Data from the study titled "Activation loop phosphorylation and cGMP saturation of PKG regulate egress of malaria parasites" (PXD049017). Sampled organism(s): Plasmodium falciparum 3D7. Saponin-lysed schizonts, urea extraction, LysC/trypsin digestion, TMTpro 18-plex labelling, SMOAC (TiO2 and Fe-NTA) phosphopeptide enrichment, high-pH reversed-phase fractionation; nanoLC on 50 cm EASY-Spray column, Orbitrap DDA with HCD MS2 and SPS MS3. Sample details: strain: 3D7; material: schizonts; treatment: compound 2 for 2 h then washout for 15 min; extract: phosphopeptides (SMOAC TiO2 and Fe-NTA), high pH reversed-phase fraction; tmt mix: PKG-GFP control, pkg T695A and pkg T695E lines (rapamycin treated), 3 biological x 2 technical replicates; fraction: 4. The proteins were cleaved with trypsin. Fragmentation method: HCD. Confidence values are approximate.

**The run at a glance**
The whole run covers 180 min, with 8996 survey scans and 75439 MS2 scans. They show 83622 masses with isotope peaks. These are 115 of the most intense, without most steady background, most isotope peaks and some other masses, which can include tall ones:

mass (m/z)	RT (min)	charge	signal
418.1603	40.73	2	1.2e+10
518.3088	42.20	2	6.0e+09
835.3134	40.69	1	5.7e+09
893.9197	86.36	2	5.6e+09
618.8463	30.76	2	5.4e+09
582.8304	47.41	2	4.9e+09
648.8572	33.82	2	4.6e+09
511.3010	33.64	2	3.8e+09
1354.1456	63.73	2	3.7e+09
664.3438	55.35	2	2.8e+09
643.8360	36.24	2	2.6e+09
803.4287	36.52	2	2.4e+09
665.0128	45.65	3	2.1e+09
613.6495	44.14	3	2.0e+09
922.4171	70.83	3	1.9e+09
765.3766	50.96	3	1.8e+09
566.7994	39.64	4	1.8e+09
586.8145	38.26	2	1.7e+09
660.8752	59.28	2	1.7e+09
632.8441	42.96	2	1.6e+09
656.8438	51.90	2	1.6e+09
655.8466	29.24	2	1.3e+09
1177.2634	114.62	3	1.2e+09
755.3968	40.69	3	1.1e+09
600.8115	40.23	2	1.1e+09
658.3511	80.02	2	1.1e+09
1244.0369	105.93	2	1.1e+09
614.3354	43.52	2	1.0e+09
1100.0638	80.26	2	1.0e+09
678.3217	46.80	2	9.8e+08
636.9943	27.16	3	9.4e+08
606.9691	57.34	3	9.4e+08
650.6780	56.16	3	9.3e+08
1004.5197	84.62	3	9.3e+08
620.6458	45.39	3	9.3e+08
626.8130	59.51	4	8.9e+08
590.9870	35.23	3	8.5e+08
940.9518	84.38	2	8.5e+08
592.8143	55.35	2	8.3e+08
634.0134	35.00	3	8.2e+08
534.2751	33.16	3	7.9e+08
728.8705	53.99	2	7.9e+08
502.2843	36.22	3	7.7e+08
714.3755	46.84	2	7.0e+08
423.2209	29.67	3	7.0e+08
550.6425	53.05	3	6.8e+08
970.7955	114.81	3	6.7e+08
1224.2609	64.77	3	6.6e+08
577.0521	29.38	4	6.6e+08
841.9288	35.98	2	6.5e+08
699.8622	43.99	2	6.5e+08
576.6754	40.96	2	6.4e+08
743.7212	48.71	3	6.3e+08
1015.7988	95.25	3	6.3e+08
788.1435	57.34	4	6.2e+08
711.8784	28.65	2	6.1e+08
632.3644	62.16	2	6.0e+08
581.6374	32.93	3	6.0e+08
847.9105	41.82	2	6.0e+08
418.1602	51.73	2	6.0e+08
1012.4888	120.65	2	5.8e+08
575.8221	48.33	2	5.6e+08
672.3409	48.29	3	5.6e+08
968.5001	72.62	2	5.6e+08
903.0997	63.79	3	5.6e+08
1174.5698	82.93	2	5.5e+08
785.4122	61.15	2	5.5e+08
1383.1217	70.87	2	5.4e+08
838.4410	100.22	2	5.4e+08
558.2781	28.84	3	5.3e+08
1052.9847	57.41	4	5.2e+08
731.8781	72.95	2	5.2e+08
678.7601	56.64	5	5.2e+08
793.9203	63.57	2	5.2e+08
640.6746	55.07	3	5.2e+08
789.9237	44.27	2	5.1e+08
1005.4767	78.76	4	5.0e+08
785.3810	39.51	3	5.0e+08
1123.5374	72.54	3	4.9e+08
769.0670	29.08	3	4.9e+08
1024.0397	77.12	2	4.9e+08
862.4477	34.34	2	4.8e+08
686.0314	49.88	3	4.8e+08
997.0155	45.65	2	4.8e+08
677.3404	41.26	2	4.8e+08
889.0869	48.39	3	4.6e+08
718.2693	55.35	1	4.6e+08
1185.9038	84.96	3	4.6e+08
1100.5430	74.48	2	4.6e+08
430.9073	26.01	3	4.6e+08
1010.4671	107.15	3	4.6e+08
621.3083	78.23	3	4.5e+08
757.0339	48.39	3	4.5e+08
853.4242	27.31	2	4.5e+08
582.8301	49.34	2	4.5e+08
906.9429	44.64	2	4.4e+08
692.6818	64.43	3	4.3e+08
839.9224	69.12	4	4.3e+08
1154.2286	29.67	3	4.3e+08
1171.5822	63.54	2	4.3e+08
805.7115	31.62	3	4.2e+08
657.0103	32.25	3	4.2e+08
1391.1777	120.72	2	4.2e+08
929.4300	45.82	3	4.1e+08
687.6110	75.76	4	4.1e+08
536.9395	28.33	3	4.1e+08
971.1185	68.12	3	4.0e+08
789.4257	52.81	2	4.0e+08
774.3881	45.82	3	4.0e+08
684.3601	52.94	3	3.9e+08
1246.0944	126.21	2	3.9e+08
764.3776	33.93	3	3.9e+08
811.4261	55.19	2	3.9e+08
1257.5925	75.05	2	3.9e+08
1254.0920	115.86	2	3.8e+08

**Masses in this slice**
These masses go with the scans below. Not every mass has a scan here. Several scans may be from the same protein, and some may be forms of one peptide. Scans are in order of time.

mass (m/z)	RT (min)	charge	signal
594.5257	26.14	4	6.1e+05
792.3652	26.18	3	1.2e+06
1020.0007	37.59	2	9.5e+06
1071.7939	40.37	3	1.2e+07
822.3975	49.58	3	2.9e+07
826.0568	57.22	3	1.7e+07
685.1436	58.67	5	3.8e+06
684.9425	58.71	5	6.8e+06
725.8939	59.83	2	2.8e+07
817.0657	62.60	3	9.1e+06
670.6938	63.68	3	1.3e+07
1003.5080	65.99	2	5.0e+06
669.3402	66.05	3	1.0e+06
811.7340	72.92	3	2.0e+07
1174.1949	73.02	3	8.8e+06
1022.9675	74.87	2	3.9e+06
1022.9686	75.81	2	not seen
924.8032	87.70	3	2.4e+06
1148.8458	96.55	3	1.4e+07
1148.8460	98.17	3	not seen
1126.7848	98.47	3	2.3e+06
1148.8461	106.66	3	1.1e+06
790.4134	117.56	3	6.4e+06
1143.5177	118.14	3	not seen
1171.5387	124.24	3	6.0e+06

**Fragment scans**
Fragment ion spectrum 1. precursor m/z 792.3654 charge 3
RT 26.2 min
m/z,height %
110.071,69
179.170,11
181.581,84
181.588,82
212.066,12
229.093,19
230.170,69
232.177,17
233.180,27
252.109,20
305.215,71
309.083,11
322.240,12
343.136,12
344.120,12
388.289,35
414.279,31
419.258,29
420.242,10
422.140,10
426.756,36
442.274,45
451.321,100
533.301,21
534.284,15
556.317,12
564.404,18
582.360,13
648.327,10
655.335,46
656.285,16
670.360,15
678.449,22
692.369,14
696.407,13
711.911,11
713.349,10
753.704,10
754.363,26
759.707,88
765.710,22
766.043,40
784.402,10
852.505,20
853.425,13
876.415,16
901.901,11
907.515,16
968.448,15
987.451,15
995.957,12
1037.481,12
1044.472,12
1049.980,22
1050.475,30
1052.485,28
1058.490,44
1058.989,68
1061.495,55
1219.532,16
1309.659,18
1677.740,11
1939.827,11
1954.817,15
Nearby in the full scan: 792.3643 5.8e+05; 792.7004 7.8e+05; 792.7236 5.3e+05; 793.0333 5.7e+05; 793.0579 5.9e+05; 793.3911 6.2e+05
Sequence: (tmtpro)-HNNNS(ph)DNNNDRNMK(tmtpro)
P(correct): 0.99
Protein: Uncharacterized protein (PF3D7_1142300, Q8IHU2)
Matched peaks:
451.321: y1
759.707: precursor-H3PO4+++
305.215: tag ion
110.071: imm. H
655.335: y8++
442.274: b1
426.756: y4++
414.279: a1
852.505: y4
1309.659: y8
968.448: b6-H3PO4
670.360: b3
853.425: b5-H3PO4
582.360: y2
696.407: y3
343.136: int NNN
556.317: b2
344.120: int DNN
784.402: b4

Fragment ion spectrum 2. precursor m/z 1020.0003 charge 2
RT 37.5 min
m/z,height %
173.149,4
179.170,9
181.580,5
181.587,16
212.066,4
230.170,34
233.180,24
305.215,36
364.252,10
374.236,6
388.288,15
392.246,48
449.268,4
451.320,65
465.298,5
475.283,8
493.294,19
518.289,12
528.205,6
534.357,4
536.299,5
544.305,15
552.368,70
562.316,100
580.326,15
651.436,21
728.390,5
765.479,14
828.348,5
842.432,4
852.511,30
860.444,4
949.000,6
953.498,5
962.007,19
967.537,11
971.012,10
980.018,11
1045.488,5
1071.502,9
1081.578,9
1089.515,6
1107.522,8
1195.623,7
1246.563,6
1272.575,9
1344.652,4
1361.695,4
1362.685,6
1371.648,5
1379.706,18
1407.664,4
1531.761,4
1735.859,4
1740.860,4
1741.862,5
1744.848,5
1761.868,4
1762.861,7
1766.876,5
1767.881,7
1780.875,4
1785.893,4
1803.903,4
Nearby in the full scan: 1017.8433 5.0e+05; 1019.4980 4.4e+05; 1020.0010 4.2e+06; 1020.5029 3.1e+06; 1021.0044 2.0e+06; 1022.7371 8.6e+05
Sequence: (tmtpro)-STS(ph)PSNNDSNVTK(tmtpro)
P(correct): 0.70
Runners-up: (tmtpro)-STSPS(ph)NNDSNVTK(tmtpro) 0.25
The doubt is over which residue is modified.
Protein: Ubiquitin carboxyl-terminal hydrolase (PF3D7_0413900, Q8I1U8)
Matched peaks for the first candidate:
562.316: b3-H3PO4
552.368: y2
451.320: y1
392.246: b1
305.215: tag ion
852.511: y5
651.436: y3
493.294: b2
1379.706: y10
765.479: y4
967.537: y6
364.252: a1
971.012: precursor-H3PO4++
1081.578: y7
475.283: b2-H2O
1195.623: y8
1089.515: b8-H3PO4
528.205: int PSNND
1362.685: y10-NH3
465.298: a2
1361.695: y10-H2O
534.357: y2-H2O
860.444: b6-H3PO4

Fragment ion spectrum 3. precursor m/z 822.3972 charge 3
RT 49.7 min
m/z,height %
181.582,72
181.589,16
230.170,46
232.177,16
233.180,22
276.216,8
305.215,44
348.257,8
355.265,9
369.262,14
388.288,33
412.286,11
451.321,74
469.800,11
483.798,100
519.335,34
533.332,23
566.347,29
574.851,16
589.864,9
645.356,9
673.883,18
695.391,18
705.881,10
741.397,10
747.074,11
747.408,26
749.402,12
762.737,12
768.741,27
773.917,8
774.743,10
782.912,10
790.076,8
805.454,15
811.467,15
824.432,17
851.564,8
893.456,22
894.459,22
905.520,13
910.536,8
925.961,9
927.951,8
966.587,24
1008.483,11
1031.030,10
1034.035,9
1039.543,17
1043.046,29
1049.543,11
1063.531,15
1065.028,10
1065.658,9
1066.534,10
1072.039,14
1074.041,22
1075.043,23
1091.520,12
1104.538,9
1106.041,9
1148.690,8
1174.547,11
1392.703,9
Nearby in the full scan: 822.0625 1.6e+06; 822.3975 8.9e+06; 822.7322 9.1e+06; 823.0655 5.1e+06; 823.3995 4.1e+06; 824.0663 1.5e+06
Sequence: (tmtpro)-K(tmtpro)NDVM(ox)M(ox)DS(ph)EEDK(tmtpro)
P(correct): 0.99
Protein: Uncharacterized protein (PF3D7_1142300, Q8IHU2)
Matched peaks:
483.798: b3++
451.321: y1
305.215: tag ion
566.347: y2
966.587: b3
533.332: b4++
894.459: y5-H3PO4 iso1
893.456: y5-H3PO4
695.391: y3
824.432: y4
369.262: b1++
1008.483: y6-H3PO4
1065.658: b4
851.564: b2
1148.690: b5-CH4SO

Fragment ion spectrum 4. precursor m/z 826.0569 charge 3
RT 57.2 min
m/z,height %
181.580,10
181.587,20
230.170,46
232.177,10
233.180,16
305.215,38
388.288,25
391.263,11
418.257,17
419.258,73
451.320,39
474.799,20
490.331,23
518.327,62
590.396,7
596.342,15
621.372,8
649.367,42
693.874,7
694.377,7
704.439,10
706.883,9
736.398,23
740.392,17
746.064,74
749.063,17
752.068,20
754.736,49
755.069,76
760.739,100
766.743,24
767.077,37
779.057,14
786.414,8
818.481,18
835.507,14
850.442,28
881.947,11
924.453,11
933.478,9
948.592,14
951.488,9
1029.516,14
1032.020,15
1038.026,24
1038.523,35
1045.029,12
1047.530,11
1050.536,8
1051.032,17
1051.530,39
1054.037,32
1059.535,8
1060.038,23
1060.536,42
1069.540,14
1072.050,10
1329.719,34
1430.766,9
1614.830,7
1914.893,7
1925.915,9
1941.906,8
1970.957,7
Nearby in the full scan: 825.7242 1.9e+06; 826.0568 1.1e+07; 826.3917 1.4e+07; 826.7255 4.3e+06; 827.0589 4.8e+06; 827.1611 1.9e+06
Sequence: (tmtpro)-NVMSNTS(ph)S(ph)NEINNRK(tmtpro)
P(correct): 0.90
Protein: Uncharacterized protein (PF3D7_1142300, Q8IHU2)
Matched peaks:
419.258: b1
518.327: b2
649.367: b3
451.320: y1
305.215: tag ion
850.442: b5
736.398: b4
490.331: a2
474.799: y5++
818.481: y4-NH3
418.257: y4++
596.342: y7++
948.592: y5
835.507: y4
391.263: a1
704.439: y3-NH3
951.488: b6
933.478: b6-H2O
621.372: a3
590.396: y2-NH3

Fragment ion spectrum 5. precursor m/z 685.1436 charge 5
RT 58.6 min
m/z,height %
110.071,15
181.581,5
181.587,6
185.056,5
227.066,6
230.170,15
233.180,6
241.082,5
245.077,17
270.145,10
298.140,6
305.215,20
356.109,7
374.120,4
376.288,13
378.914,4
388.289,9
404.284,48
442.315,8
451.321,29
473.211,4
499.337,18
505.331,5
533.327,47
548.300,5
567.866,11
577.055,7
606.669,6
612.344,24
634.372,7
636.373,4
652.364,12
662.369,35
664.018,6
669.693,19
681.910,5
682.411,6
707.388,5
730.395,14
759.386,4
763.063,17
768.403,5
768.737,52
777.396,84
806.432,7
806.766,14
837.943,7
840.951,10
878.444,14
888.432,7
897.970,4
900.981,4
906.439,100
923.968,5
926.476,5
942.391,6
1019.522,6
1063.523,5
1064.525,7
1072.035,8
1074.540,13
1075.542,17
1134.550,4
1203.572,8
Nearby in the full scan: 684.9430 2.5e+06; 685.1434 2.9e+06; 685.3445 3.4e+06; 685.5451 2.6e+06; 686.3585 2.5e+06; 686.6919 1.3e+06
Sequence: (tmtpro)-VEEDEIDS(ph)IGDSRNDNNHNK(tmtpro)K(tmtpro) isolated at M+1
P(correct): 0.65
Runners-up: (tmtpro)-VEEDEIDSIGDS(ph)RNDNNHNK(tmtpro)K(tmtpro) isolated at M+1 0.30
The doubt is over which residue is modified.
Protein: Nucleoporin NUP637, putative (PF3D7_0609000, C6KST7)
Matched peaks for the first candidate:
906.439: b5
777.396: b4
404.284: b1
533.327: b2
662.369: b3
451.321: y1
612.344: y10+++
305.215: tag ion
669.693: y12+++
499.337: y3++
245.077: int ED
110.071: imm. H
878.444: a5
376.288: a1
567.866: y4++
442.315: y2++
1203.572: b8-H3PO4
356.109: int EED-H2O
888.432: b5-H2O
634.372: a3
227.066: int ED-H2O
1019.522: b6
682.411: y6++ iso1
681.910: y6++
505.331: a2
707.388: y13+++
759.386: b4-H2O
378.914: y4+++
374.120: int EED
473.211: int DSRN
1134.550: b7

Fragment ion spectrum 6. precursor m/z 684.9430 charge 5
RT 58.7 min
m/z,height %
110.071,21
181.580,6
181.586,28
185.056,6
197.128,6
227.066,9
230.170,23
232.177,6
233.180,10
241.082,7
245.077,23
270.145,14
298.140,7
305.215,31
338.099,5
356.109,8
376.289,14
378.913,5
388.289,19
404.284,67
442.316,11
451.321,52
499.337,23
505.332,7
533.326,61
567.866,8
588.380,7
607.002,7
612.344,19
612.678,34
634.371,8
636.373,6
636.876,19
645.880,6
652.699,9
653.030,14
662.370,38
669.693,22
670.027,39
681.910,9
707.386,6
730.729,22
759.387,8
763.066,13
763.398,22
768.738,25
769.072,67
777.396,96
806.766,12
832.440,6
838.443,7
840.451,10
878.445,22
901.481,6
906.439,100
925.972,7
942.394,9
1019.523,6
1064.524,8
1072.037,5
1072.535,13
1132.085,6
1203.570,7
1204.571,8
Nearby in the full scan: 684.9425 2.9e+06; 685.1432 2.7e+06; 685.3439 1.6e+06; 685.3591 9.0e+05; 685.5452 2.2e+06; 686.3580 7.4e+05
Sequence: (tmtpro)-VEEDEIDS(ph)IGDSRNDNNHNK(tmtpro)K(tmtpro)
P(correct): 0.65
Runners-up: (tmtpro)-VEEDEIDSIGDS(ph)RNDNNHNK(tmtpro)K(tmtpro) 0.35
The doubt is over which residue is modified.
Protein: Nucleoporin NUP637, putative (PF3D7_0609000, C6KST7)
Matched peaks for the first candidate:
906.439: b5
777.396: b4
404.284: b1
533.326: b2
451.321: y1
670.027: y12+++ iso1
662.370: b3
612.678: y10+++ iso1
305.215: tag ion
499.337: y3++
245.077: int ED
669.693: y12+++
878.445: a5
110.071: imm. H
612.344: y10+++
376.289: a1
442.316: y2++
681.910: y6++
227.066: int ED-H2O
1204.571: b8-H3PO4 iso1
634.371: a3
759.387: b4-H2O
567.866: y4++
1203.570: b8-H3PO4
505.332: a2
1019.523: b6
707.386: y13+++
378.913: y4+++

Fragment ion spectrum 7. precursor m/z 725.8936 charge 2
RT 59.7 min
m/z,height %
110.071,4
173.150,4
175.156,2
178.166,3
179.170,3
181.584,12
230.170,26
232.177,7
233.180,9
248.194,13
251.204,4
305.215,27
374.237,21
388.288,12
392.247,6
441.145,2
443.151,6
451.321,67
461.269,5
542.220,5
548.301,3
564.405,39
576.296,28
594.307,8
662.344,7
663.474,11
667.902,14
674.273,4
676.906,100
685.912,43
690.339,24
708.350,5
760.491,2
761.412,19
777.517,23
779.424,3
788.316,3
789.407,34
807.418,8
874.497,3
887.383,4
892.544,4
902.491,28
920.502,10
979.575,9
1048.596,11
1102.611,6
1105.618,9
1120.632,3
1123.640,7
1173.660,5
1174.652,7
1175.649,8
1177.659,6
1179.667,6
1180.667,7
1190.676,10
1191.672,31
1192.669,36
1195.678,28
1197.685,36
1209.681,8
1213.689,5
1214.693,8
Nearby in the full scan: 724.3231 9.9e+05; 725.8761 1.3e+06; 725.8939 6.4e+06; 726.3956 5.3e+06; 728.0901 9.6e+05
Sequence: (tmtpro)-S(ph)SDNVLK(tmtpro)
P(correct): 0.80
Runners-up: (tmtpro)-SS(ph)DNVLK(tmtpro) 0.20
The doubt is over which residue is modified.
Protein: Uncharacterized membrane protein (PF07_0086, Q8IBP1)
Matched peaks for the first candidate:
676.906: precursor-H3PO4++
451.321: y1
564.405: y2
789.407: b5-H3PO4
902.491: b6-H3PO4
576.296: b3-H3PO4
305.215: tag ion
690.339: b4-H3PO4
777.517: y4
663.474: y3
979.575: y6
461.269: b2-H3PO4
892.544: y5
674.273: b3
887.383: b5
788.316: b4
760.491: y4-NH3

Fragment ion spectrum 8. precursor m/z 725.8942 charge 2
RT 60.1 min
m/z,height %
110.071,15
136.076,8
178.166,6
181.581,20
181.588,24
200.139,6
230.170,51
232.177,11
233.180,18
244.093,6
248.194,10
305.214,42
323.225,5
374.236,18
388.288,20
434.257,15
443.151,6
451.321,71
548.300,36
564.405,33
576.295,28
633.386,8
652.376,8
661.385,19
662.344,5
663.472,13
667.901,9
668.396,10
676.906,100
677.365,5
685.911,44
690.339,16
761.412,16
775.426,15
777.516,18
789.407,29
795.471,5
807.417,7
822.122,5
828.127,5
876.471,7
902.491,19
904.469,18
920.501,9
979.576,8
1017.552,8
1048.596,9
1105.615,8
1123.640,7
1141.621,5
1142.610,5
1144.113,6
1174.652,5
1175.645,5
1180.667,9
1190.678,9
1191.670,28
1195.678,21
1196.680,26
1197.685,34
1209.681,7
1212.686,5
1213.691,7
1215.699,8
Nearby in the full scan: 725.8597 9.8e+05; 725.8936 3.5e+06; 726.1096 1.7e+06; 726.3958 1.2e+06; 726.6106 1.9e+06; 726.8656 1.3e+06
Sequence: (tmtpro)-S(ph)SDNVLK(tmtpro)
P(correct): 0.98
Protein: Uncharacterized membrane protein (PF07_0086, Q8IBP1)
Matched peaks:
676.906: precursor-H3PO4++
451.321: y1
305.214: tag ion
564.405: y2
789.407: b5-H3PO4
576.295: b3-H3PO4
902.491: b6-H3PO4
777.516: y4
690.339: b4-H3PO4
663.472: y3
979.576: y6

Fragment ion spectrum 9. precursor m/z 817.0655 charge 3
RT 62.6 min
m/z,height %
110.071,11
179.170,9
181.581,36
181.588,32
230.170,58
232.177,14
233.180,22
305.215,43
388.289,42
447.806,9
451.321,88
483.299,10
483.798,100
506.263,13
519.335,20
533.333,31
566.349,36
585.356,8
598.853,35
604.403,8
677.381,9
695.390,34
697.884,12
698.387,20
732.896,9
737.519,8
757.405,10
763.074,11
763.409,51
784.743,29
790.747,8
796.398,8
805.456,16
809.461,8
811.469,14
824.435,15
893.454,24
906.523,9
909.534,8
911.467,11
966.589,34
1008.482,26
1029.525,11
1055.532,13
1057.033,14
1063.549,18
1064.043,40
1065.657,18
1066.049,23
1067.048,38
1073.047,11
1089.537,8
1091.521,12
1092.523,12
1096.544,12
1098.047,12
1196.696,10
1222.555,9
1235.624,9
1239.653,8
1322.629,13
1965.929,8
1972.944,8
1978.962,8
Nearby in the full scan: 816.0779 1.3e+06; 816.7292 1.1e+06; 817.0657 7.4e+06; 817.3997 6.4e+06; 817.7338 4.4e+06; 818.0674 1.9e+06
Against scan 3, this peptide measures about 16.00 Da lighter. Shared peaks include scan 3's b3, b3++, b4, b4++, y1, y2, y3 and y4.
Sequence: (tmtpro)-K(tmtpro)NDVMM(ox)DS(ph)EEDK(tmtpro)
P(correct): 0.99
Protein: Uncharacterized protein (PF3D7_1142300, Q8IHU2)
Matched peaks:
483.798: b3++
451.321: y1
305.215: tag ion
566.349: y2
598.853: b5++
695.390: y3
966.589: b3
533.333: b4++
1008.482: y6-H3PO4
893.454: y5-H3PO4
1065.657: b4
824.435: y4
1196.696: b5
677.381: y3-H2O
737.519: b1

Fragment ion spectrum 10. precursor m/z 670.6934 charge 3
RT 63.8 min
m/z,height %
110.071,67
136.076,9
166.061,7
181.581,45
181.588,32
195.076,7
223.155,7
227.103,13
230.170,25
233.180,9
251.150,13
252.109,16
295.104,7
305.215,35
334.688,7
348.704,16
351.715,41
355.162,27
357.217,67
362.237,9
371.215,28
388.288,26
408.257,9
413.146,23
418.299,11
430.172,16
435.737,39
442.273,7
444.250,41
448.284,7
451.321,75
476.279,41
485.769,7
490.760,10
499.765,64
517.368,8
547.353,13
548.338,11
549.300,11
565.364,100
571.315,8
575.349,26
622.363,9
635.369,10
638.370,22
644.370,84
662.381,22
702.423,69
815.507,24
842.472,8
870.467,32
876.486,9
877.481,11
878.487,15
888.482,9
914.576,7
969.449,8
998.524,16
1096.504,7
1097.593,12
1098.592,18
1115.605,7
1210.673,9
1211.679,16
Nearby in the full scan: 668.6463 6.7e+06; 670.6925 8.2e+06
Sequence: (tmtpro)-GNVS(ph)PEQVIHNK(tmtpro)
P(correct): 0.99
Protein: Uncharacterized membrane protein (PF07_0086, Q8IBP1)
Matched peaks:
565.364: y2
644.370: b4-H3PO4
451.321: y1
702.423: y3
110.071: imm. H
351.715: y3++
476.279: b2
305.215: tag ion
870.467: b6-H3PO4
355.162: int PEQ
575.349: b3
815.507: y4
998.524: b7-H3PO4
252.109: int HN
251.150: int IH
227.103: int PE
547.353: a3
1097.593: b8-H3PO4
548.338: y2-NH3
408.257: y4++
1210.673: b9-H3PO4
362.237: b1
448.284: a2
1096.504: b7
914.576: y5
223.155: int IH-CO

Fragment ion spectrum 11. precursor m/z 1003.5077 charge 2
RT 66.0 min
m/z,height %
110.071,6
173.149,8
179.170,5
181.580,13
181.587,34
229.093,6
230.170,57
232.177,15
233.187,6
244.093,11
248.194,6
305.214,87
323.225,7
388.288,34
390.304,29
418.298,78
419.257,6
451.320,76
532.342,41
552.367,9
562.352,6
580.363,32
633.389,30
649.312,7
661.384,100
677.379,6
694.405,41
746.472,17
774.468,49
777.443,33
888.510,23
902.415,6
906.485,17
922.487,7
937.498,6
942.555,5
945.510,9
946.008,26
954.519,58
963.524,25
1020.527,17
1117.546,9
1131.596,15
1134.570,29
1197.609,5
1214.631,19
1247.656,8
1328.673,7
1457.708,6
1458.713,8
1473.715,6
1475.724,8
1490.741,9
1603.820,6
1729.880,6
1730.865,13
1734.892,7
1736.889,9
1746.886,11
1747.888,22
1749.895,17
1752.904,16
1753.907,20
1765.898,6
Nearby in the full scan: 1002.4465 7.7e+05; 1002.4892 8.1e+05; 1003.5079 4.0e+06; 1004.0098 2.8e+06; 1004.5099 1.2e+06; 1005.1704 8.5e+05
Sequence: (tmtpro)-LNEINNET(ph)NEK(tmtpro)
P(correct): 0.99
Protein: Ubiquitin carboxyl-terminal hydrolase (PF3D7_0413900, Q8I1U8)
Matched peaks:
661.384: b3
305.214: tag ion
418.298: b1
451.320: y1
954.519: precursor-H3PO4++
774.468: b4
694.405: y3
532.342: b2
777.443: y4-H3PO4
580.363: y2
633.389: a3
1134.570: y7-H3PO4
390.304: a1
888.510: b5
1214.631: b8-H3PO4
746.472: a4
906.485: y5-H3PO4
1020.527: y6-H3PO4
1131.596: b7
244.093: int NE
1490.741: y10-H3PO4
1458.713: b10-H3PO4 iso1
1247.656: y8-H3PO4
1328.673: b9-H3PO4
229.093: int NN
677.379: y3-NH3
562.352: y2-H2O
1457.708: b10-H3PO4

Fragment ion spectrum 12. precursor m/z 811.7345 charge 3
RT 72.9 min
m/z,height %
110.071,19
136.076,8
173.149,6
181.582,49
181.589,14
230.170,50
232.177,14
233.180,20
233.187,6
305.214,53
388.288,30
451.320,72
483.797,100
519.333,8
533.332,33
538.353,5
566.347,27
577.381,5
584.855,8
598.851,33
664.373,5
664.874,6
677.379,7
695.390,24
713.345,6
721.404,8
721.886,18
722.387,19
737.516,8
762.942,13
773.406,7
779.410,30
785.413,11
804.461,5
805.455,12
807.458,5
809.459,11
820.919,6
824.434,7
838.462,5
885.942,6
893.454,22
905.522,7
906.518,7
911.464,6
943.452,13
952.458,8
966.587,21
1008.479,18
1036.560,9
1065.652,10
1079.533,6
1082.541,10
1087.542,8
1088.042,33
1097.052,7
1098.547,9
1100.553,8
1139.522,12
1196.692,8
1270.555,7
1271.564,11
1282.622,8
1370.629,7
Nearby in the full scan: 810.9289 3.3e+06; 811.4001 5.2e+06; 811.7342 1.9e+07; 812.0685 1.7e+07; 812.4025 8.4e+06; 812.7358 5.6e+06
Compared with scan 9, this peptide measures about 15.99 Da lighter. Shared peaks include that scan's b4, b4++, b5, b5++, y1, y2, y3 and y4.
Sequence: (tmtpro)-K(tmtpro)NDVMMDS(ph)EEDK(tmtpro)
P(correct): 0.99
Protein: Uncharacterized protein (PF3D7_1142300, Q8IHU2)
Matched peaks:
483.797: b3++
451.320: y1
305.214: tag ion
598.851: b5++
533.332: b4++
566.347: y2
695.390: y3
893.454: y5-H3PO4
966.587: b3
722.387: b7++ iso1
1008.479: y6-H3PO4
721.886: b7++
1139.522: y7-H3PO4
1065.652: b4
737.516: b1
1196.692: b5
677.379: y3-H2O
1270.555: y8-H3PO4
824.434: y4
664.874: b6++ iso1
820.919: b9-H3PO4++
664.373: b6++

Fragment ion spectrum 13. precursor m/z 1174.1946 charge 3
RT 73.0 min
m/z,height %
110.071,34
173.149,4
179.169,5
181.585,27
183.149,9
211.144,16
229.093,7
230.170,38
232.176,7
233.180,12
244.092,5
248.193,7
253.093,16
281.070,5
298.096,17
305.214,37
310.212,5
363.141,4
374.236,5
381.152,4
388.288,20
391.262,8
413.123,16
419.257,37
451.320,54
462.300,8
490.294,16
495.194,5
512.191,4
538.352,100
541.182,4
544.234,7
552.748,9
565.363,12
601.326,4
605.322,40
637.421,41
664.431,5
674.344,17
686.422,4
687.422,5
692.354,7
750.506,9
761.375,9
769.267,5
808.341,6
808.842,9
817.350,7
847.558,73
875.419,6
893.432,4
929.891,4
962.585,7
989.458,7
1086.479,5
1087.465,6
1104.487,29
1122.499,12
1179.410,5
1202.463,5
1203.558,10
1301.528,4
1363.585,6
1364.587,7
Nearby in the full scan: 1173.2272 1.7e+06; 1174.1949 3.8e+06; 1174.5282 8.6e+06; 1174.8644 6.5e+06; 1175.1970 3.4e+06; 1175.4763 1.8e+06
Sequence: (tmtpro)-NADSS(ph)NNDVC(cam)HDQNNNNFNDPLVSK(tmtpro)
P(correct): 0.90
Runners-up: (tmtpro)-NADS(ph)SNNDVC(cam)HDQNNNNFNDPLVSK(tmtpro) 0.10
The doubt is over which residue is modified.
Protein: Uncharacterized protein (PF3D7_1142300, Q8IHU2)
Matched peaks for the first candidate:
538.352: y2
847.558: y5
451.320: y1
637.421: y3
605.322: b3
419.257: b1
305.214: tag ion
110.071: imm. H
1104.487: b8-H3PO4
674.344: b4-H2O
298.096: int C(cam)H
253.093: int HD
413.123: int C(cam)HD
490.294: b2
211.144: int PL
1203.558: b9-H3PO4
761.375: b5-H3PO4
183.149: int PL-CO
750.506: y4
808.842: b12-H3PO4++ iso1
391.262: a1
462.300: a2
989.458: b7-H3PO4
229.093: int NN
692.354: b4
1364.587: b10-H3PO4 iso1
962.585: y6
808.341: b12-H3PO4++
875.419: b6-H3PO4
1363.585: b10-H3PO4
1202.463: b8
310.212: y3-H2O++
244.092: int DQ
495.194: int HDQN
541.182: int C(cam)HDQ
512.191: int DVC(cam)H
381.152: int HDQ
1301.528: b9

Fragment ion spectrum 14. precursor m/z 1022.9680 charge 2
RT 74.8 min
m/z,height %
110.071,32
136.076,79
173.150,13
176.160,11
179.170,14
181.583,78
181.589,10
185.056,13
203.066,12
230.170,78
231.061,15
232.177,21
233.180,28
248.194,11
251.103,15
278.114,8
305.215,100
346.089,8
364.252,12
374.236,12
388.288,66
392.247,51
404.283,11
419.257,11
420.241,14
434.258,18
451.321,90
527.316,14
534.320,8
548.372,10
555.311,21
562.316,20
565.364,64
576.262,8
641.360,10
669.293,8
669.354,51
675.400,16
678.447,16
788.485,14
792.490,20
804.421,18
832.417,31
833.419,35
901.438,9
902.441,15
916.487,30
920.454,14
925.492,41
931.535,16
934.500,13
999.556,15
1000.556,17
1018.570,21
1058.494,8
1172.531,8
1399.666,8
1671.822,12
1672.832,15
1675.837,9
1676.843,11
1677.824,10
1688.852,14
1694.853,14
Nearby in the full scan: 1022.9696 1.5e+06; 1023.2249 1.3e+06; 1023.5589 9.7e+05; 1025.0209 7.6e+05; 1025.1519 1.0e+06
Sequence: (tmtpro)-SYNYS(ph)SS(ph)NINK(tmtpro)
P(correct): 0.40
Runners-up: (tmtpro)-SYNYS(ph)S(ph)SNINK(tmtpro) 0.40; (tmtpro)-SYNYSS(ph)S(ph)NINK(tmtpro) 0.20
The doubt is over which residue is modified.
Protein: Uncharacterized protein (PF3D7_1142300, Q8IHU2)
Matched peaks for the first candidate:
305.215: tag ion
451.321: y1
136.076: imm. Y
565.364: y2
392.247: b1
669.354: b3
832.417: b4
555.311: b2
792.490: y4
804.421: a4
678.447: y3
527.316: a2
364.252: a1
641.360: a3
901.438: b5-H3PO4

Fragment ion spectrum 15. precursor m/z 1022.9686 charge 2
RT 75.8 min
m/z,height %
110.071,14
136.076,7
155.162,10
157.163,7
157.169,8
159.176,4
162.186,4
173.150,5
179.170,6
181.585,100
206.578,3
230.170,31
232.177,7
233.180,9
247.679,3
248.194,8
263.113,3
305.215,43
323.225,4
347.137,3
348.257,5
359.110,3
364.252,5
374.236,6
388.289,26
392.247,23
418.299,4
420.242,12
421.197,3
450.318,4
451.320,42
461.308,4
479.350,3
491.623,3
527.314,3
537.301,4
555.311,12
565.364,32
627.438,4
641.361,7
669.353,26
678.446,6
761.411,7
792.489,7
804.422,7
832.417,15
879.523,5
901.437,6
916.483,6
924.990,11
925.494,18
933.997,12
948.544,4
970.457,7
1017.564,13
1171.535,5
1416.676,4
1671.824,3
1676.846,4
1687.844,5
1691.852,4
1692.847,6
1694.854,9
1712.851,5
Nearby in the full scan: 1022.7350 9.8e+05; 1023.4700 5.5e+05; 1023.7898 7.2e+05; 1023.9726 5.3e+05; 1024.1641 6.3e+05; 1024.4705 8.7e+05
Sequence: (tmtpro)-SYNYS(ph)S(ph)SNINK(tmtpro)
P(correct): 0.95
Protein: Uncharacterized protein (PF3D7_1142300, Q8IHU2)
Matched peaks:
305.215: tag ion
451.320: y1
565.364: y2
669.353: b3
392.247: b1
832.417: b4
555.311: b2
792.489: y4
641.361: a3
804.422: a4
136.076: imm. Y
678.446: y3
901.437: b5-H3PO4
879.523: y5
364.252: a1
948.544: y6-H3PO4
537.301: b2-H2O
527.314: a2

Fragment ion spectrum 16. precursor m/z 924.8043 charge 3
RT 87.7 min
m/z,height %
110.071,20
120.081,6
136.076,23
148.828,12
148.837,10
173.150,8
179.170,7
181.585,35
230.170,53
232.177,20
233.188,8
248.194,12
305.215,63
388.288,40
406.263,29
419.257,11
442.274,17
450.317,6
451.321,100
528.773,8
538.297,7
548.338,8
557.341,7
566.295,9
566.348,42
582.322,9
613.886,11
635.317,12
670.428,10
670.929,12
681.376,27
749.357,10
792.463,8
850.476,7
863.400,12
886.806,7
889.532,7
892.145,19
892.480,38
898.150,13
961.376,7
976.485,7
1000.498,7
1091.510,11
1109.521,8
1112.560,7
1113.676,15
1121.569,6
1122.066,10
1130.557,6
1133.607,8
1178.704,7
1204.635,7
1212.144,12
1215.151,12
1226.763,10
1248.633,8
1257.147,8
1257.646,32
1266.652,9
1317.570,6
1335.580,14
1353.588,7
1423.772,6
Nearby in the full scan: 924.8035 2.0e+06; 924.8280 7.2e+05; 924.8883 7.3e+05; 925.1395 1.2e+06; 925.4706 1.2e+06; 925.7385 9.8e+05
Sequence: (tmtpro)-TC(cam)S(ph)NNIDEDILK(tmtpro)DDK(tmtpro)
P(correct): 0.99
Protein: Uncharacterized membrane protein (PF07_0086, Q8IBP1)
Matched peaks:
451.321: y1
305.215: tag ion
566.348: y2
892.480: precursor-H3PO4+++ iso1
406.263: b1
681.376: y3
892.145: precursor-H3PO4+++
1113.676: y4
1335.580: b9-H3PO4
863.400: b5-H3PO4
635.317: b3-H3PO4
670.929: y6++ iso1
1091.510: b7-H3PO4
613.886: y5++
670.428: y6++
1226.763: y5
749.357: b4-H3PO4
566.295: b2
548.338: y2-H2O
792.463: y8++
1112.560: b14-H3PO4++
961.376: b5
976.485: b6-H3PO4
538.297: a2
557.341: y4++

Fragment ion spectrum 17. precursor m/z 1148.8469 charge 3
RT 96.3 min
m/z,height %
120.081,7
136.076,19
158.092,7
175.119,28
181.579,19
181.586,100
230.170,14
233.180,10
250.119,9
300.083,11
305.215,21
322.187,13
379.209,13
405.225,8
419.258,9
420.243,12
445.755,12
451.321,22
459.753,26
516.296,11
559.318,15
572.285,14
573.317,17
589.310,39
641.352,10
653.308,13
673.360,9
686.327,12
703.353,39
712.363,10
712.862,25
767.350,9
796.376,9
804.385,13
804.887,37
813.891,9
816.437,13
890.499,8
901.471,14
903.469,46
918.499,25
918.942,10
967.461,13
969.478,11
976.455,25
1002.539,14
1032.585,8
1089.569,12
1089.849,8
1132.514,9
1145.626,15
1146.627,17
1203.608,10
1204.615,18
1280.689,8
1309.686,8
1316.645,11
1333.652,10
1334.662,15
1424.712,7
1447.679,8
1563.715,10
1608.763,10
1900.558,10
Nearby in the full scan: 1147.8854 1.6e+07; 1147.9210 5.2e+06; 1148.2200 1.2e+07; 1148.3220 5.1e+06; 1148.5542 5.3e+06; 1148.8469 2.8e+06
Sequence: (tmtpro)-DRNVEINYDS(ph)DIDDENSVSINPSM(ox)FR
P(correct): 0.80
Runners-up: (tmtpro)-DRNVEINYDSDIDDENS(ph)VSINPSM(ox)FR 0.10
The doubt is over which residue is modified.
Protein: Ubiquitin carboxyl-terminal hydrolase (PF3D7_0413900, Q8I1U8)
Matched peaks for the first candidate:
903.469: y8-CH4SO
703.353: b9-H2O++
589.310: y5-CH4SO
175.119: y1
459.753: b5++
918.499: b5
305.215: tag ion
136.076: imm. Y
573.317: b7++
1146.627: b7 iso1
559.318: b2-NH3
1145.626: b7
901.471: b5-NH3
1002.539: y9-CH4SO
804.385: b11-H3PO4++
816.437: y7-CH4SO
967.461: y8
322.187: y2
653.308: y5
1089.569: y10-CH4SO
420.243: b1
516.296: b6++
712.363: b9++
1203.608: y11-CH4SO
767.350: y6
673.360: b3-NH3
1447.679: y13-CH4SO
890.499: a5
405.225: y3-CH4SO
158.092: y1-NH3
120.081: imm. F

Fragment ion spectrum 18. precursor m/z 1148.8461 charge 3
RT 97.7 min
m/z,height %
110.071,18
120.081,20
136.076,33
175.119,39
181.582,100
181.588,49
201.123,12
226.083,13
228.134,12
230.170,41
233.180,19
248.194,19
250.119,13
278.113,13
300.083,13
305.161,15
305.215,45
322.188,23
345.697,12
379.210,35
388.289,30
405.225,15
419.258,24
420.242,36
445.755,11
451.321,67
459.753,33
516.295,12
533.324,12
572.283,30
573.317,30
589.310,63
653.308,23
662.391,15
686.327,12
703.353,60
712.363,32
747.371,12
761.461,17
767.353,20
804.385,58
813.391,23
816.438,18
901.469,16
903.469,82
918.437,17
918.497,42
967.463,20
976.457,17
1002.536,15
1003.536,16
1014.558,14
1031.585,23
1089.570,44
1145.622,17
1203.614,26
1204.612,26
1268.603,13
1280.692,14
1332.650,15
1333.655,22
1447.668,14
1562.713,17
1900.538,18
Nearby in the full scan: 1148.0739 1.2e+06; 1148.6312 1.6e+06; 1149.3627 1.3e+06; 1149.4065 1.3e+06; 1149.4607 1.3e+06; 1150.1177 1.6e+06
Sequence: (tmtpro)-DRNVEINYDS(ph)DIDDENSVSINPSM(ox)FR
P(correct): 0.80
Runners-up: (tmtpro)-DRNVEINYDSDIDDENS(ph)VSINPSM(ox)FR 0.15
The doubt is over which residue is modified.
Protein: Ubiquitin carboxyl-terminal hydrolase (PF3D7_0413900, Q8I1U8)
Matched peaks for the first candidate:
903.469: y8-CH4SO
589.310: y5-CH4SO
703.353: b9-H2O++
804.385: b11-H3PO4++
305.215: tag ion
1089.570: y10-CH4SO
918.497: b5
175.119: y1
420.242: b1
459.753: b5++
136.076: imm. Y
712.363: b9++
573.317: b7++
1204.612: y11-CH4SO iso1
1203.614: y11-CH4SO
322.188: y2
1031.585: b6
653.308: y5
1333.655: y12-CH4SO iso1
120.081: imm. F
767.353: y6
967.463: y8
816.438: y7-CH4SO
1562.713: y14-CH4SO
918.437: b13-H3PO4++
1145.622: b7
1003.536: y9-CH4SO iso1
901.469: b5-NH3
1332.650: y12-CH4SO
662.391: a3
405.225: y3-CH4SO
305.161: y2-NH3
1002.536: y9-CH4SO
1014.558: b6-NH3
345.697: b3++
516.295: b6++

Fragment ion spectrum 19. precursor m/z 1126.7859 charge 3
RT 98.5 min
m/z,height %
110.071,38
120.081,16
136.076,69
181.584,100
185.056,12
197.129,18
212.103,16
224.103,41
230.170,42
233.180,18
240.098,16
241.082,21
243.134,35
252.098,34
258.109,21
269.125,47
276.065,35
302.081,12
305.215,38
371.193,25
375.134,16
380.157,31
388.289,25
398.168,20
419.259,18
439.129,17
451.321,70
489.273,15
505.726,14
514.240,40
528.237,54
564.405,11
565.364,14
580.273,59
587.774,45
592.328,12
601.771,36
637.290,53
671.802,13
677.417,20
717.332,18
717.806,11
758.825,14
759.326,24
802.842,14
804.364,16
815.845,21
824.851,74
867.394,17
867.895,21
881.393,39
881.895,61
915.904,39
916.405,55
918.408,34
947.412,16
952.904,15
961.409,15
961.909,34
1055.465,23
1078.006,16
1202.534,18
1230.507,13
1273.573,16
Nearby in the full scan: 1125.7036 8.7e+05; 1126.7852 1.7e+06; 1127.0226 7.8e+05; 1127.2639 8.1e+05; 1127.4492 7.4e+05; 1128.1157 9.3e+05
Sequence: (tmtpro)-C(cam)DHSNHFAC(cam)TNLC(cam)YVC(cam)DYES(ph)AQEI isolated at M+1
P(correct): 0.60
Runners-up: (tmtpro)-C(cam)DHSNHFAC(cam)TNLC(cam)Y(ph)VC(cam)DYESAQEI isolated at M+1 0.15; (tmtpro)-C(cam)DHSNHFAC(cam)TNLC(cam)YVC(cam)DY(ph)ESAQEI isolated at M+1 0.10
The doubt is over which residue is modified.
Protein: Uncharacterized membrane protein (PF07_0086, Q8IBP1)
Matched peaks for the first candidate:
824.851: b11++
136.076: imm. Y
881.895: b12++ iso1
580.273: b2
528.237: b6++
637.290: b8++
881.393: b12++
110.071: imm. H
305.215: tag ion
601.771: b7++
243.134: y2-H2O
961.909: b13++ iso1
918.408: b5
371.193: y3-H2O
759.326: b10-H2O++ iso1
1055.465: b6
815.845: b11-H2O++
1202.534: b7
717.332: b3
439.129: int C(cam)DY
120.081: imm. F
1273.573: b8
804.364: b4
375.134: int VC(cam)D
961.409: b13++
952.904: b13-NH3++
758.825: b10-H2O++

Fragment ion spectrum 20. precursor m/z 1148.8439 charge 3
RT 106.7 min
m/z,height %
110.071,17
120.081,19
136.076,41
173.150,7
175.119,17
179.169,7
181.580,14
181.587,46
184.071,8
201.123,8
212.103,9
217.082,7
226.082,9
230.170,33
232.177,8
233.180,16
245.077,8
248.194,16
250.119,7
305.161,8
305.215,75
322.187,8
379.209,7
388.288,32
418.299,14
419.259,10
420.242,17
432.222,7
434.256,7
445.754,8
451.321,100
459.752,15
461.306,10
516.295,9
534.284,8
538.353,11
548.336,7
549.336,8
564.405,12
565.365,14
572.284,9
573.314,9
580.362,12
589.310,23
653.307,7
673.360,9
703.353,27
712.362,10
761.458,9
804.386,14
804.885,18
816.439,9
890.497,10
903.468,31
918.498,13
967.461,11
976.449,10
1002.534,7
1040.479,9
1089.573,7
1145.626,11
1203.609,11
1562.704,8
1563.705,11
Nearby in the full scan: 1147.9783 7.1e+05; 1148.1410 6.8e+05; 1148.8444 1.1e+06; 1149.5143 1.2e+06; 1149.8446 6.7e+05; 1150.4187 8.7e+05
Sequence: (tmtpro)-DRNVEINYDS(ph)DIDDENSVSINPSM(ox)FR
P(correct): 0.90
Protein: Ubiquitin carboxyl-terminal hydrolase (PF3D7_0413900, Q8I1U8)
Matched peaks:
305.215: tag ion
136.076: imm. Y
903.468: y8-CH4SO
703.353: b9-H2O++
589.310: y5-CH4SO
120.081: imm. F
804.885: b11-H3PO4++ iso1
175.119: y1
420.242: b1
459.752: b5++
804.386: b11-H3PO4++
918.498: b5
967.461: y8
1563.705: y14-CH4SO iso1
1203.609: y11-CH4SO
1145.626: b7
890.497: a5
712.362: b9++
816.439: y7-CH4SO
516.295: b6++
1040.479: b15-H3PO4++
573.314: b7++
673.360: b3-NH3
1562.704: y14-CH4SO
322.187: y2
305.161: y2-NH3
1089.573: y10-CH4SO
1002.534: y9-CH4SO
653.307: y5

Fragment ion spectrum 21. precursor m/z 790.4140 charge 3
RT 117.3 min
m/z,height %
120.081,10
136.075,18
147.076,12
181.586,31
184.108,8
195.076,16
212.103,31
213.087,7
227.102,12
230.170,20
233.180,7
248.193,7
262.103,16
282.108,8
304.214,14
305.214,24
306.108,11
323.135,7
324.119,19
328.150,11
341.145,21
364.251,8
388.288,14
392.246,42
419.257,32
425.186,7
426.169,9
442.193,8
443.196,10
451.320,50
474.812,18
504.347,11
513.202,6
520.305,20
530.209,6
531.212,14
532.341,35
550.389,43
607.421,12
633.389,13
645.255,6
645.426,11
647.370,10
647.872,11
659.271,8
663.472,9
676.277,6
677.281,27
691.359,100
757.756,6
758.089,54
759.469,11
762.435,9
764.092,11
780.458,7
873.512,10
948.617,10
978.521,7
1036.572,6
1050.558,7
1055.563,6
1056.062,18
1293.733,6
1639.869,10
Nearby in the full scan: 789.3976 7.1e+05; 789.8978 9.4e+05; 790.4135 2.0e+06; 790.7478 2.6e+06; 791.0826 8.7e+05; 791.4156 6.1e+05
Sequence: (tmtpro)-SQLFT(ph)DTEDLLDRK(tmtpro)
P(correct): 0.99
Protein: Nucleoporin NUP637, putative (PF3D7_0609000, C6KST7)
Matched peaks:
451.320: y1
392.246: b1
305.214: tag ion
520.305: b2
474.812: y5++
304.214: y2++
633.389: b3
607.421: y2
647.872: y8++ iso1
120.081: imm. F
647.370: y8++
948.617: y5
364.251: a1
978.521: b6-H3PO4
780.458: b4
757.756: precursor-H3PO4+++
1293.733: y8

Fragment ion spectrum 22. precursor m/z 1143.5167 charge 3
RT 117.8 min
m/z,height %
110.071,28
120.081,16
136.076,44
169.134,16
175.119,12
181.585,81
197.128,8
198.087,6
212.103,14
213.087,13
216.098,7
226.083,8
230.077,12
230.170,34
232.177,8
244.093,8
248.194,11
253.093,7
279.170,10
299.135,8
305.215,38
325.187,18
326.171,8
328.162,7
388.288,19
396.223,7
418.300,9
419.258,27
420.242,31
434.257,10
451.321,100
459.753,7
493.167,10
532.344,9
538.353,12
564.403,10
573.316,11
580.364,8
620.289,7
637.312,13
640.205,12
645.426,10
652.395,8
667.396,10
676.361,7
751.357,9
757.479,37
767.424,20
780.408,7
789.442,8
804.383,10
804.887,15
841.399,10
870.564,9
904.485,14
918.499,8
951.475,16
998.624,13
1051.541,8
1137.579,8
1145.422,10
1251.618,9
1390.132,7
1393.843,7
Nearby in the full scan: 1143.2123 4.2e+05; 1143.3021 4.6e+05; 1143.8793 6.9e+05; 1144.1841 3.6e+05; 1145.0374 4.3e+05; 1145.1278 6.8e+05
Compared with scan 20, this peptide measures about 15.98 Da lighter. Shared peaks include scan 20's b1, b5, b5++, b7++ and y1. Moved by the same mass: that scan's y5 to 637.312, y8 to 951.475.
Sequence: (tmtpro)-DRNVEINYDS(ph)DIDDENSVSINPSMFR
P(correct): 0.80
Runners-up: (tmtpro)-DRNVEINY(ph)DSDIDDENSVSINPSMFR 0.10
The doubt is over which residue is modified.
Protein: Ubiquitin carboxyl-terminal hydrolase (PF3D7_0413900, Q8I1U8)
Matched peaks for the first candidate:
136.076: imm. Y
305.215: tag ion
420.242: b1
325.187: int INP
120.081: imm. F
951.475: y8
804.887: b11-H3PO4++ iso1
637.312: y5
175.119: y1
573.316: b7++
804.383: b11-H3PO4++
751.357: y6
1251.618: y11
918.499: b5
1137.579: y10
299.135: int NPS
620.289: y5-NH3
459.753: b5++

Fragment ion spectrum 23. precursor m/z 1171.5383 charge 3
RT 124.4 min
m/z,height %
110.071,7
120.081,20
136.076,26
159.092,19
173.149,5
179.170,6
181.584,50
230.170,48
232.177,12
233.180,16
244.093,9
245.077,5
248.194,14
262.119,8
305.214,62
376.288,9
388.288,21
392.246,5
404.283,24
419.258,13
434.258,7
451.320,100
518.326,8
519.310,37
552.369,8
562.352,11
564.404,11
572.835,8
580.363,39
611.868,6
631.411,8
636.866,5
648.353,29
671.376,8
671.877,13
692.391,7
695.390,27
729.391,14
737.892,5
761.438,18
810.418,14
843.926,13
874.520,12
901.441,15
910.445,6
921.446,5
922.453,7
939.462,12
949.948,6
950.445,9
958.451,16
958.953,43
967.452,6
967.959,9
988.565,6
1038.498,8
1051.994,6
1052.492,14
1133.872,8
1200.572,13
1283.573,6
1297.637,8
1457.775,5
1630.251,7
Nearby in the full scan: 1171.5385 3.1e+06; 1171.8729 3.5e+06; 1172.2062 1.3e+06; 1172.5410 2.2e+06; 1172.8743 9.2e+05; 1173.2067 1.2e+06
Sequence: (tmtpro)-VDEILNRQS(ph)DNDDDWIFNEDDEK(tmtpro)
P(correct): 0.99
Protein: Uncharacterized membrane protein (PF07_0086, Q8IBP1)
Matched peaks:
451.320: y1
305.214: tag ion
580.363: y2
519.310: b2
648.353: b3
695.390: y3
404.283: b1
120.081: imm. F
159.092: imm. W
761.438: b4
958.451: b14-H3PO4++
810.418: y4
1200.572: y7
671.877: b9-H3PO4++ iso1
874.520: b5
939.462: y5
562.352: y2-H2O
376.288: a1
244.093: int NE
671.376: b9-H3PO4++
262.119: int FN
572.835: b7++
988.565: b6
245.077: int DE
636.866: b8++
921.446: y5-H2O

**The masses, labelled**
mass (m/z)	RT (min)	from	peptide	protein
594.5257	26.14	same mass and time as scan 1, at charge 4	(tmtpro)-HNNNS(ph)DNNNDRNMK(tmtpro)	Uncharacterized protein (Q8IHU2)
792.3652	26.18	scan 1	(tmtpro)-HNNNS(ph)DNNNDRNMK(tmtpro)	Uncharacterized protein (Q8IHU2)
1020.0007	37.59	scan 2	(tmtpro)-STS(ph)PSNNDSNVTK(tmtpro) (site uncertain)	Ubiquitin carboxyl-terminal hydrolase (Q8I1U8)
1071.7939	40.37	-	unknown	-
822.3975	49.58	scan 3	(tmtpro)-K(tmtpro)NDVM(ox)M(ox)DS(ph)EEDK(tmtpro)	Uncharacterized protein (Q8IHU2)
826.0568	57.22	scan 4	(tmtpro)-NVMSNTS(ph)S(ph)NEINNRK(tmtpro)	Uncharacterized protein (Q8IHU2)
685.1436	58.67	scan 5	(tmtpro)-VEEDEIDS(ph)IGDSRNDNNHNK(tmtpro)K(tmtpro) isolated at M+1 (site uncertain)	Nucleoporin NUP637, putative (C6KST7)
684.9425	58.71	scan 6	(tmtpro)-VEEDEIDS(ph)IGDSRNDNNHNK(tmtpro)K(tmtpro) (site uncertain)	Nucleoporin NUP637, putative (C6KST7)
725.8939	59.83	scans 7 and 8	(tmtpro)-S(ph)SDNVLK(tmtpro)	PF07_0086
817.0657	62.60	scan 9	(tmtpro)-K(tmtpro)NDVMM(ox)DS(ph)EEDK(tmtpro)	Uncharacterized protein (Q8IHU2)
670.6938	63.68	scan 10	(tmtpro)-GNVS(ph)PEQVIHNK(tmtpro)	PF07_0086
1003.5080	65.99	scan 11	(tmtpro)-LNEINNET(ph)NEK(tmtpro)	Ubiquitin carboxyl-terminal hydrolase (Q8I1U8)
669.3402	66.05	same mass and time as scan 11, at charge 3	(tmtpro)-LNEINNET(ph)NEK(tmtpro)	Ubiquitin carboxyl-terminal hydrolase (Q8I1U8)
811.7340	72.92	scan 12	(tmtpro)-K(tmtpro)NDVMMDS(ph)EEDK(tmtpro)	Uncharacterized protein (Q8IHU2)
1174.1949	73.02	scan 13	(tmtpro)-NADSS(ph)NNDVC(cam)HDQNNNNFNDPLVSK(tmtpro) (site uncertain)	Uncharacterized protein (Q8IHU2)
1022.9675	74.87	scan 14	(tmtpro)-SYNYS(ph)SS(ph)NINK(tmtpro) (site uncertain)	Uncharacterized protein (Q8IHU2)
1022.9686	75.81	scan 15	(tmtpro)-SYNYS(ph)S(ph)SNINK(tmtpro)	Uncharacterized protein (Q8IHU2)
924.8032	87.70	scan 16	(tmtpro)-TC(cam)S(ph)NNIDEDILK(tmtpro)DDK(tmtpro)	PF07_0086
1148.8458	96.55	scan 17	(tmtpro)-DRNVEINYDS(ph)DIDDENSVSINPSM(ox)FR (site uncertain)	Ubiquitin carboxyl-terminal hydrolase (Q8I1U8)
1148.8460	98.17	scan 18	(tmtpro)-DRNVEINYDS(ph)DIDDENSVSINPSM(ox)FR (site uncertain)	Ubiquitin carboxyl-terminal hydrolase (Q8I1U8)
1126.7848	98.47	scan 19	(tmtpro)-C(cam)DHSNHFAC(cam)TNLC(cam)YVC(cam)DYES(ph)AQEI isolated at M+1 (site uncertain)	PF07_0086
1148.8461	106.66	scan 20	(tmtpro)-DRNVEINYDS(ph)DIDDENSVSINPSM(ox)FR	Ubiquitin carboxyl-terminal hydrolase (Q8I1U8)
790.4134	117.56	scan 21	(tmtpro)-SQLFT(ph)DTEDLLDRK(tmtpro)	Nucleoporin NUP637, putative (C6KST7)
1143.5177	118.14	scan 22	(tmtpro)-DRNVEINYDS(ph)DIDDENSVSINPSMFR (site uncertain)	Ubiquitin carboxyl-terminal hydrolase (Q8I1U8)
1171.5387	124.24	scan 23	(tmtpro)-VDEILNRQS(ph)DNDDDWIFNEDDEK(tmtpro)	PF07_0086

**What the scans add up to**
- Scans 1, 3, 4, 9, 12, 13, 14 and 15: 5 peptides of Uncharacterized protein (PF3D7_1142300, Q8IHU2). These scans cover residues 107-131, 250-274, 839-850 and 1570-1584 of its 1828 residues.
- Scans 2, 11, 17, 18, 20 and 22: 3 peptides of Ubiquitin carboxyl-terminal hydrolase (PF3D7_0413900, Q8I1U8). These scans cover residues 405-430, 480-490 and 499-511 of its 853 residues.
- Scans 5, 6 and 21: 2 peptides of Nucleoporin NUP637, putative (PF3D7_0609000, C6KST7). These scans cover residues 4469-4489 and 5167-5180 of its 6077 residues.
- Scans 7, 8, 10, 16, 19 and 23: 5 peptides of Uncharacterized membrane protein (PF07_0086, Q8IBP1). These scans cover residues 21-35, 45-51, 148-170, 356-367 and 3436-3459 of its 3459 residues.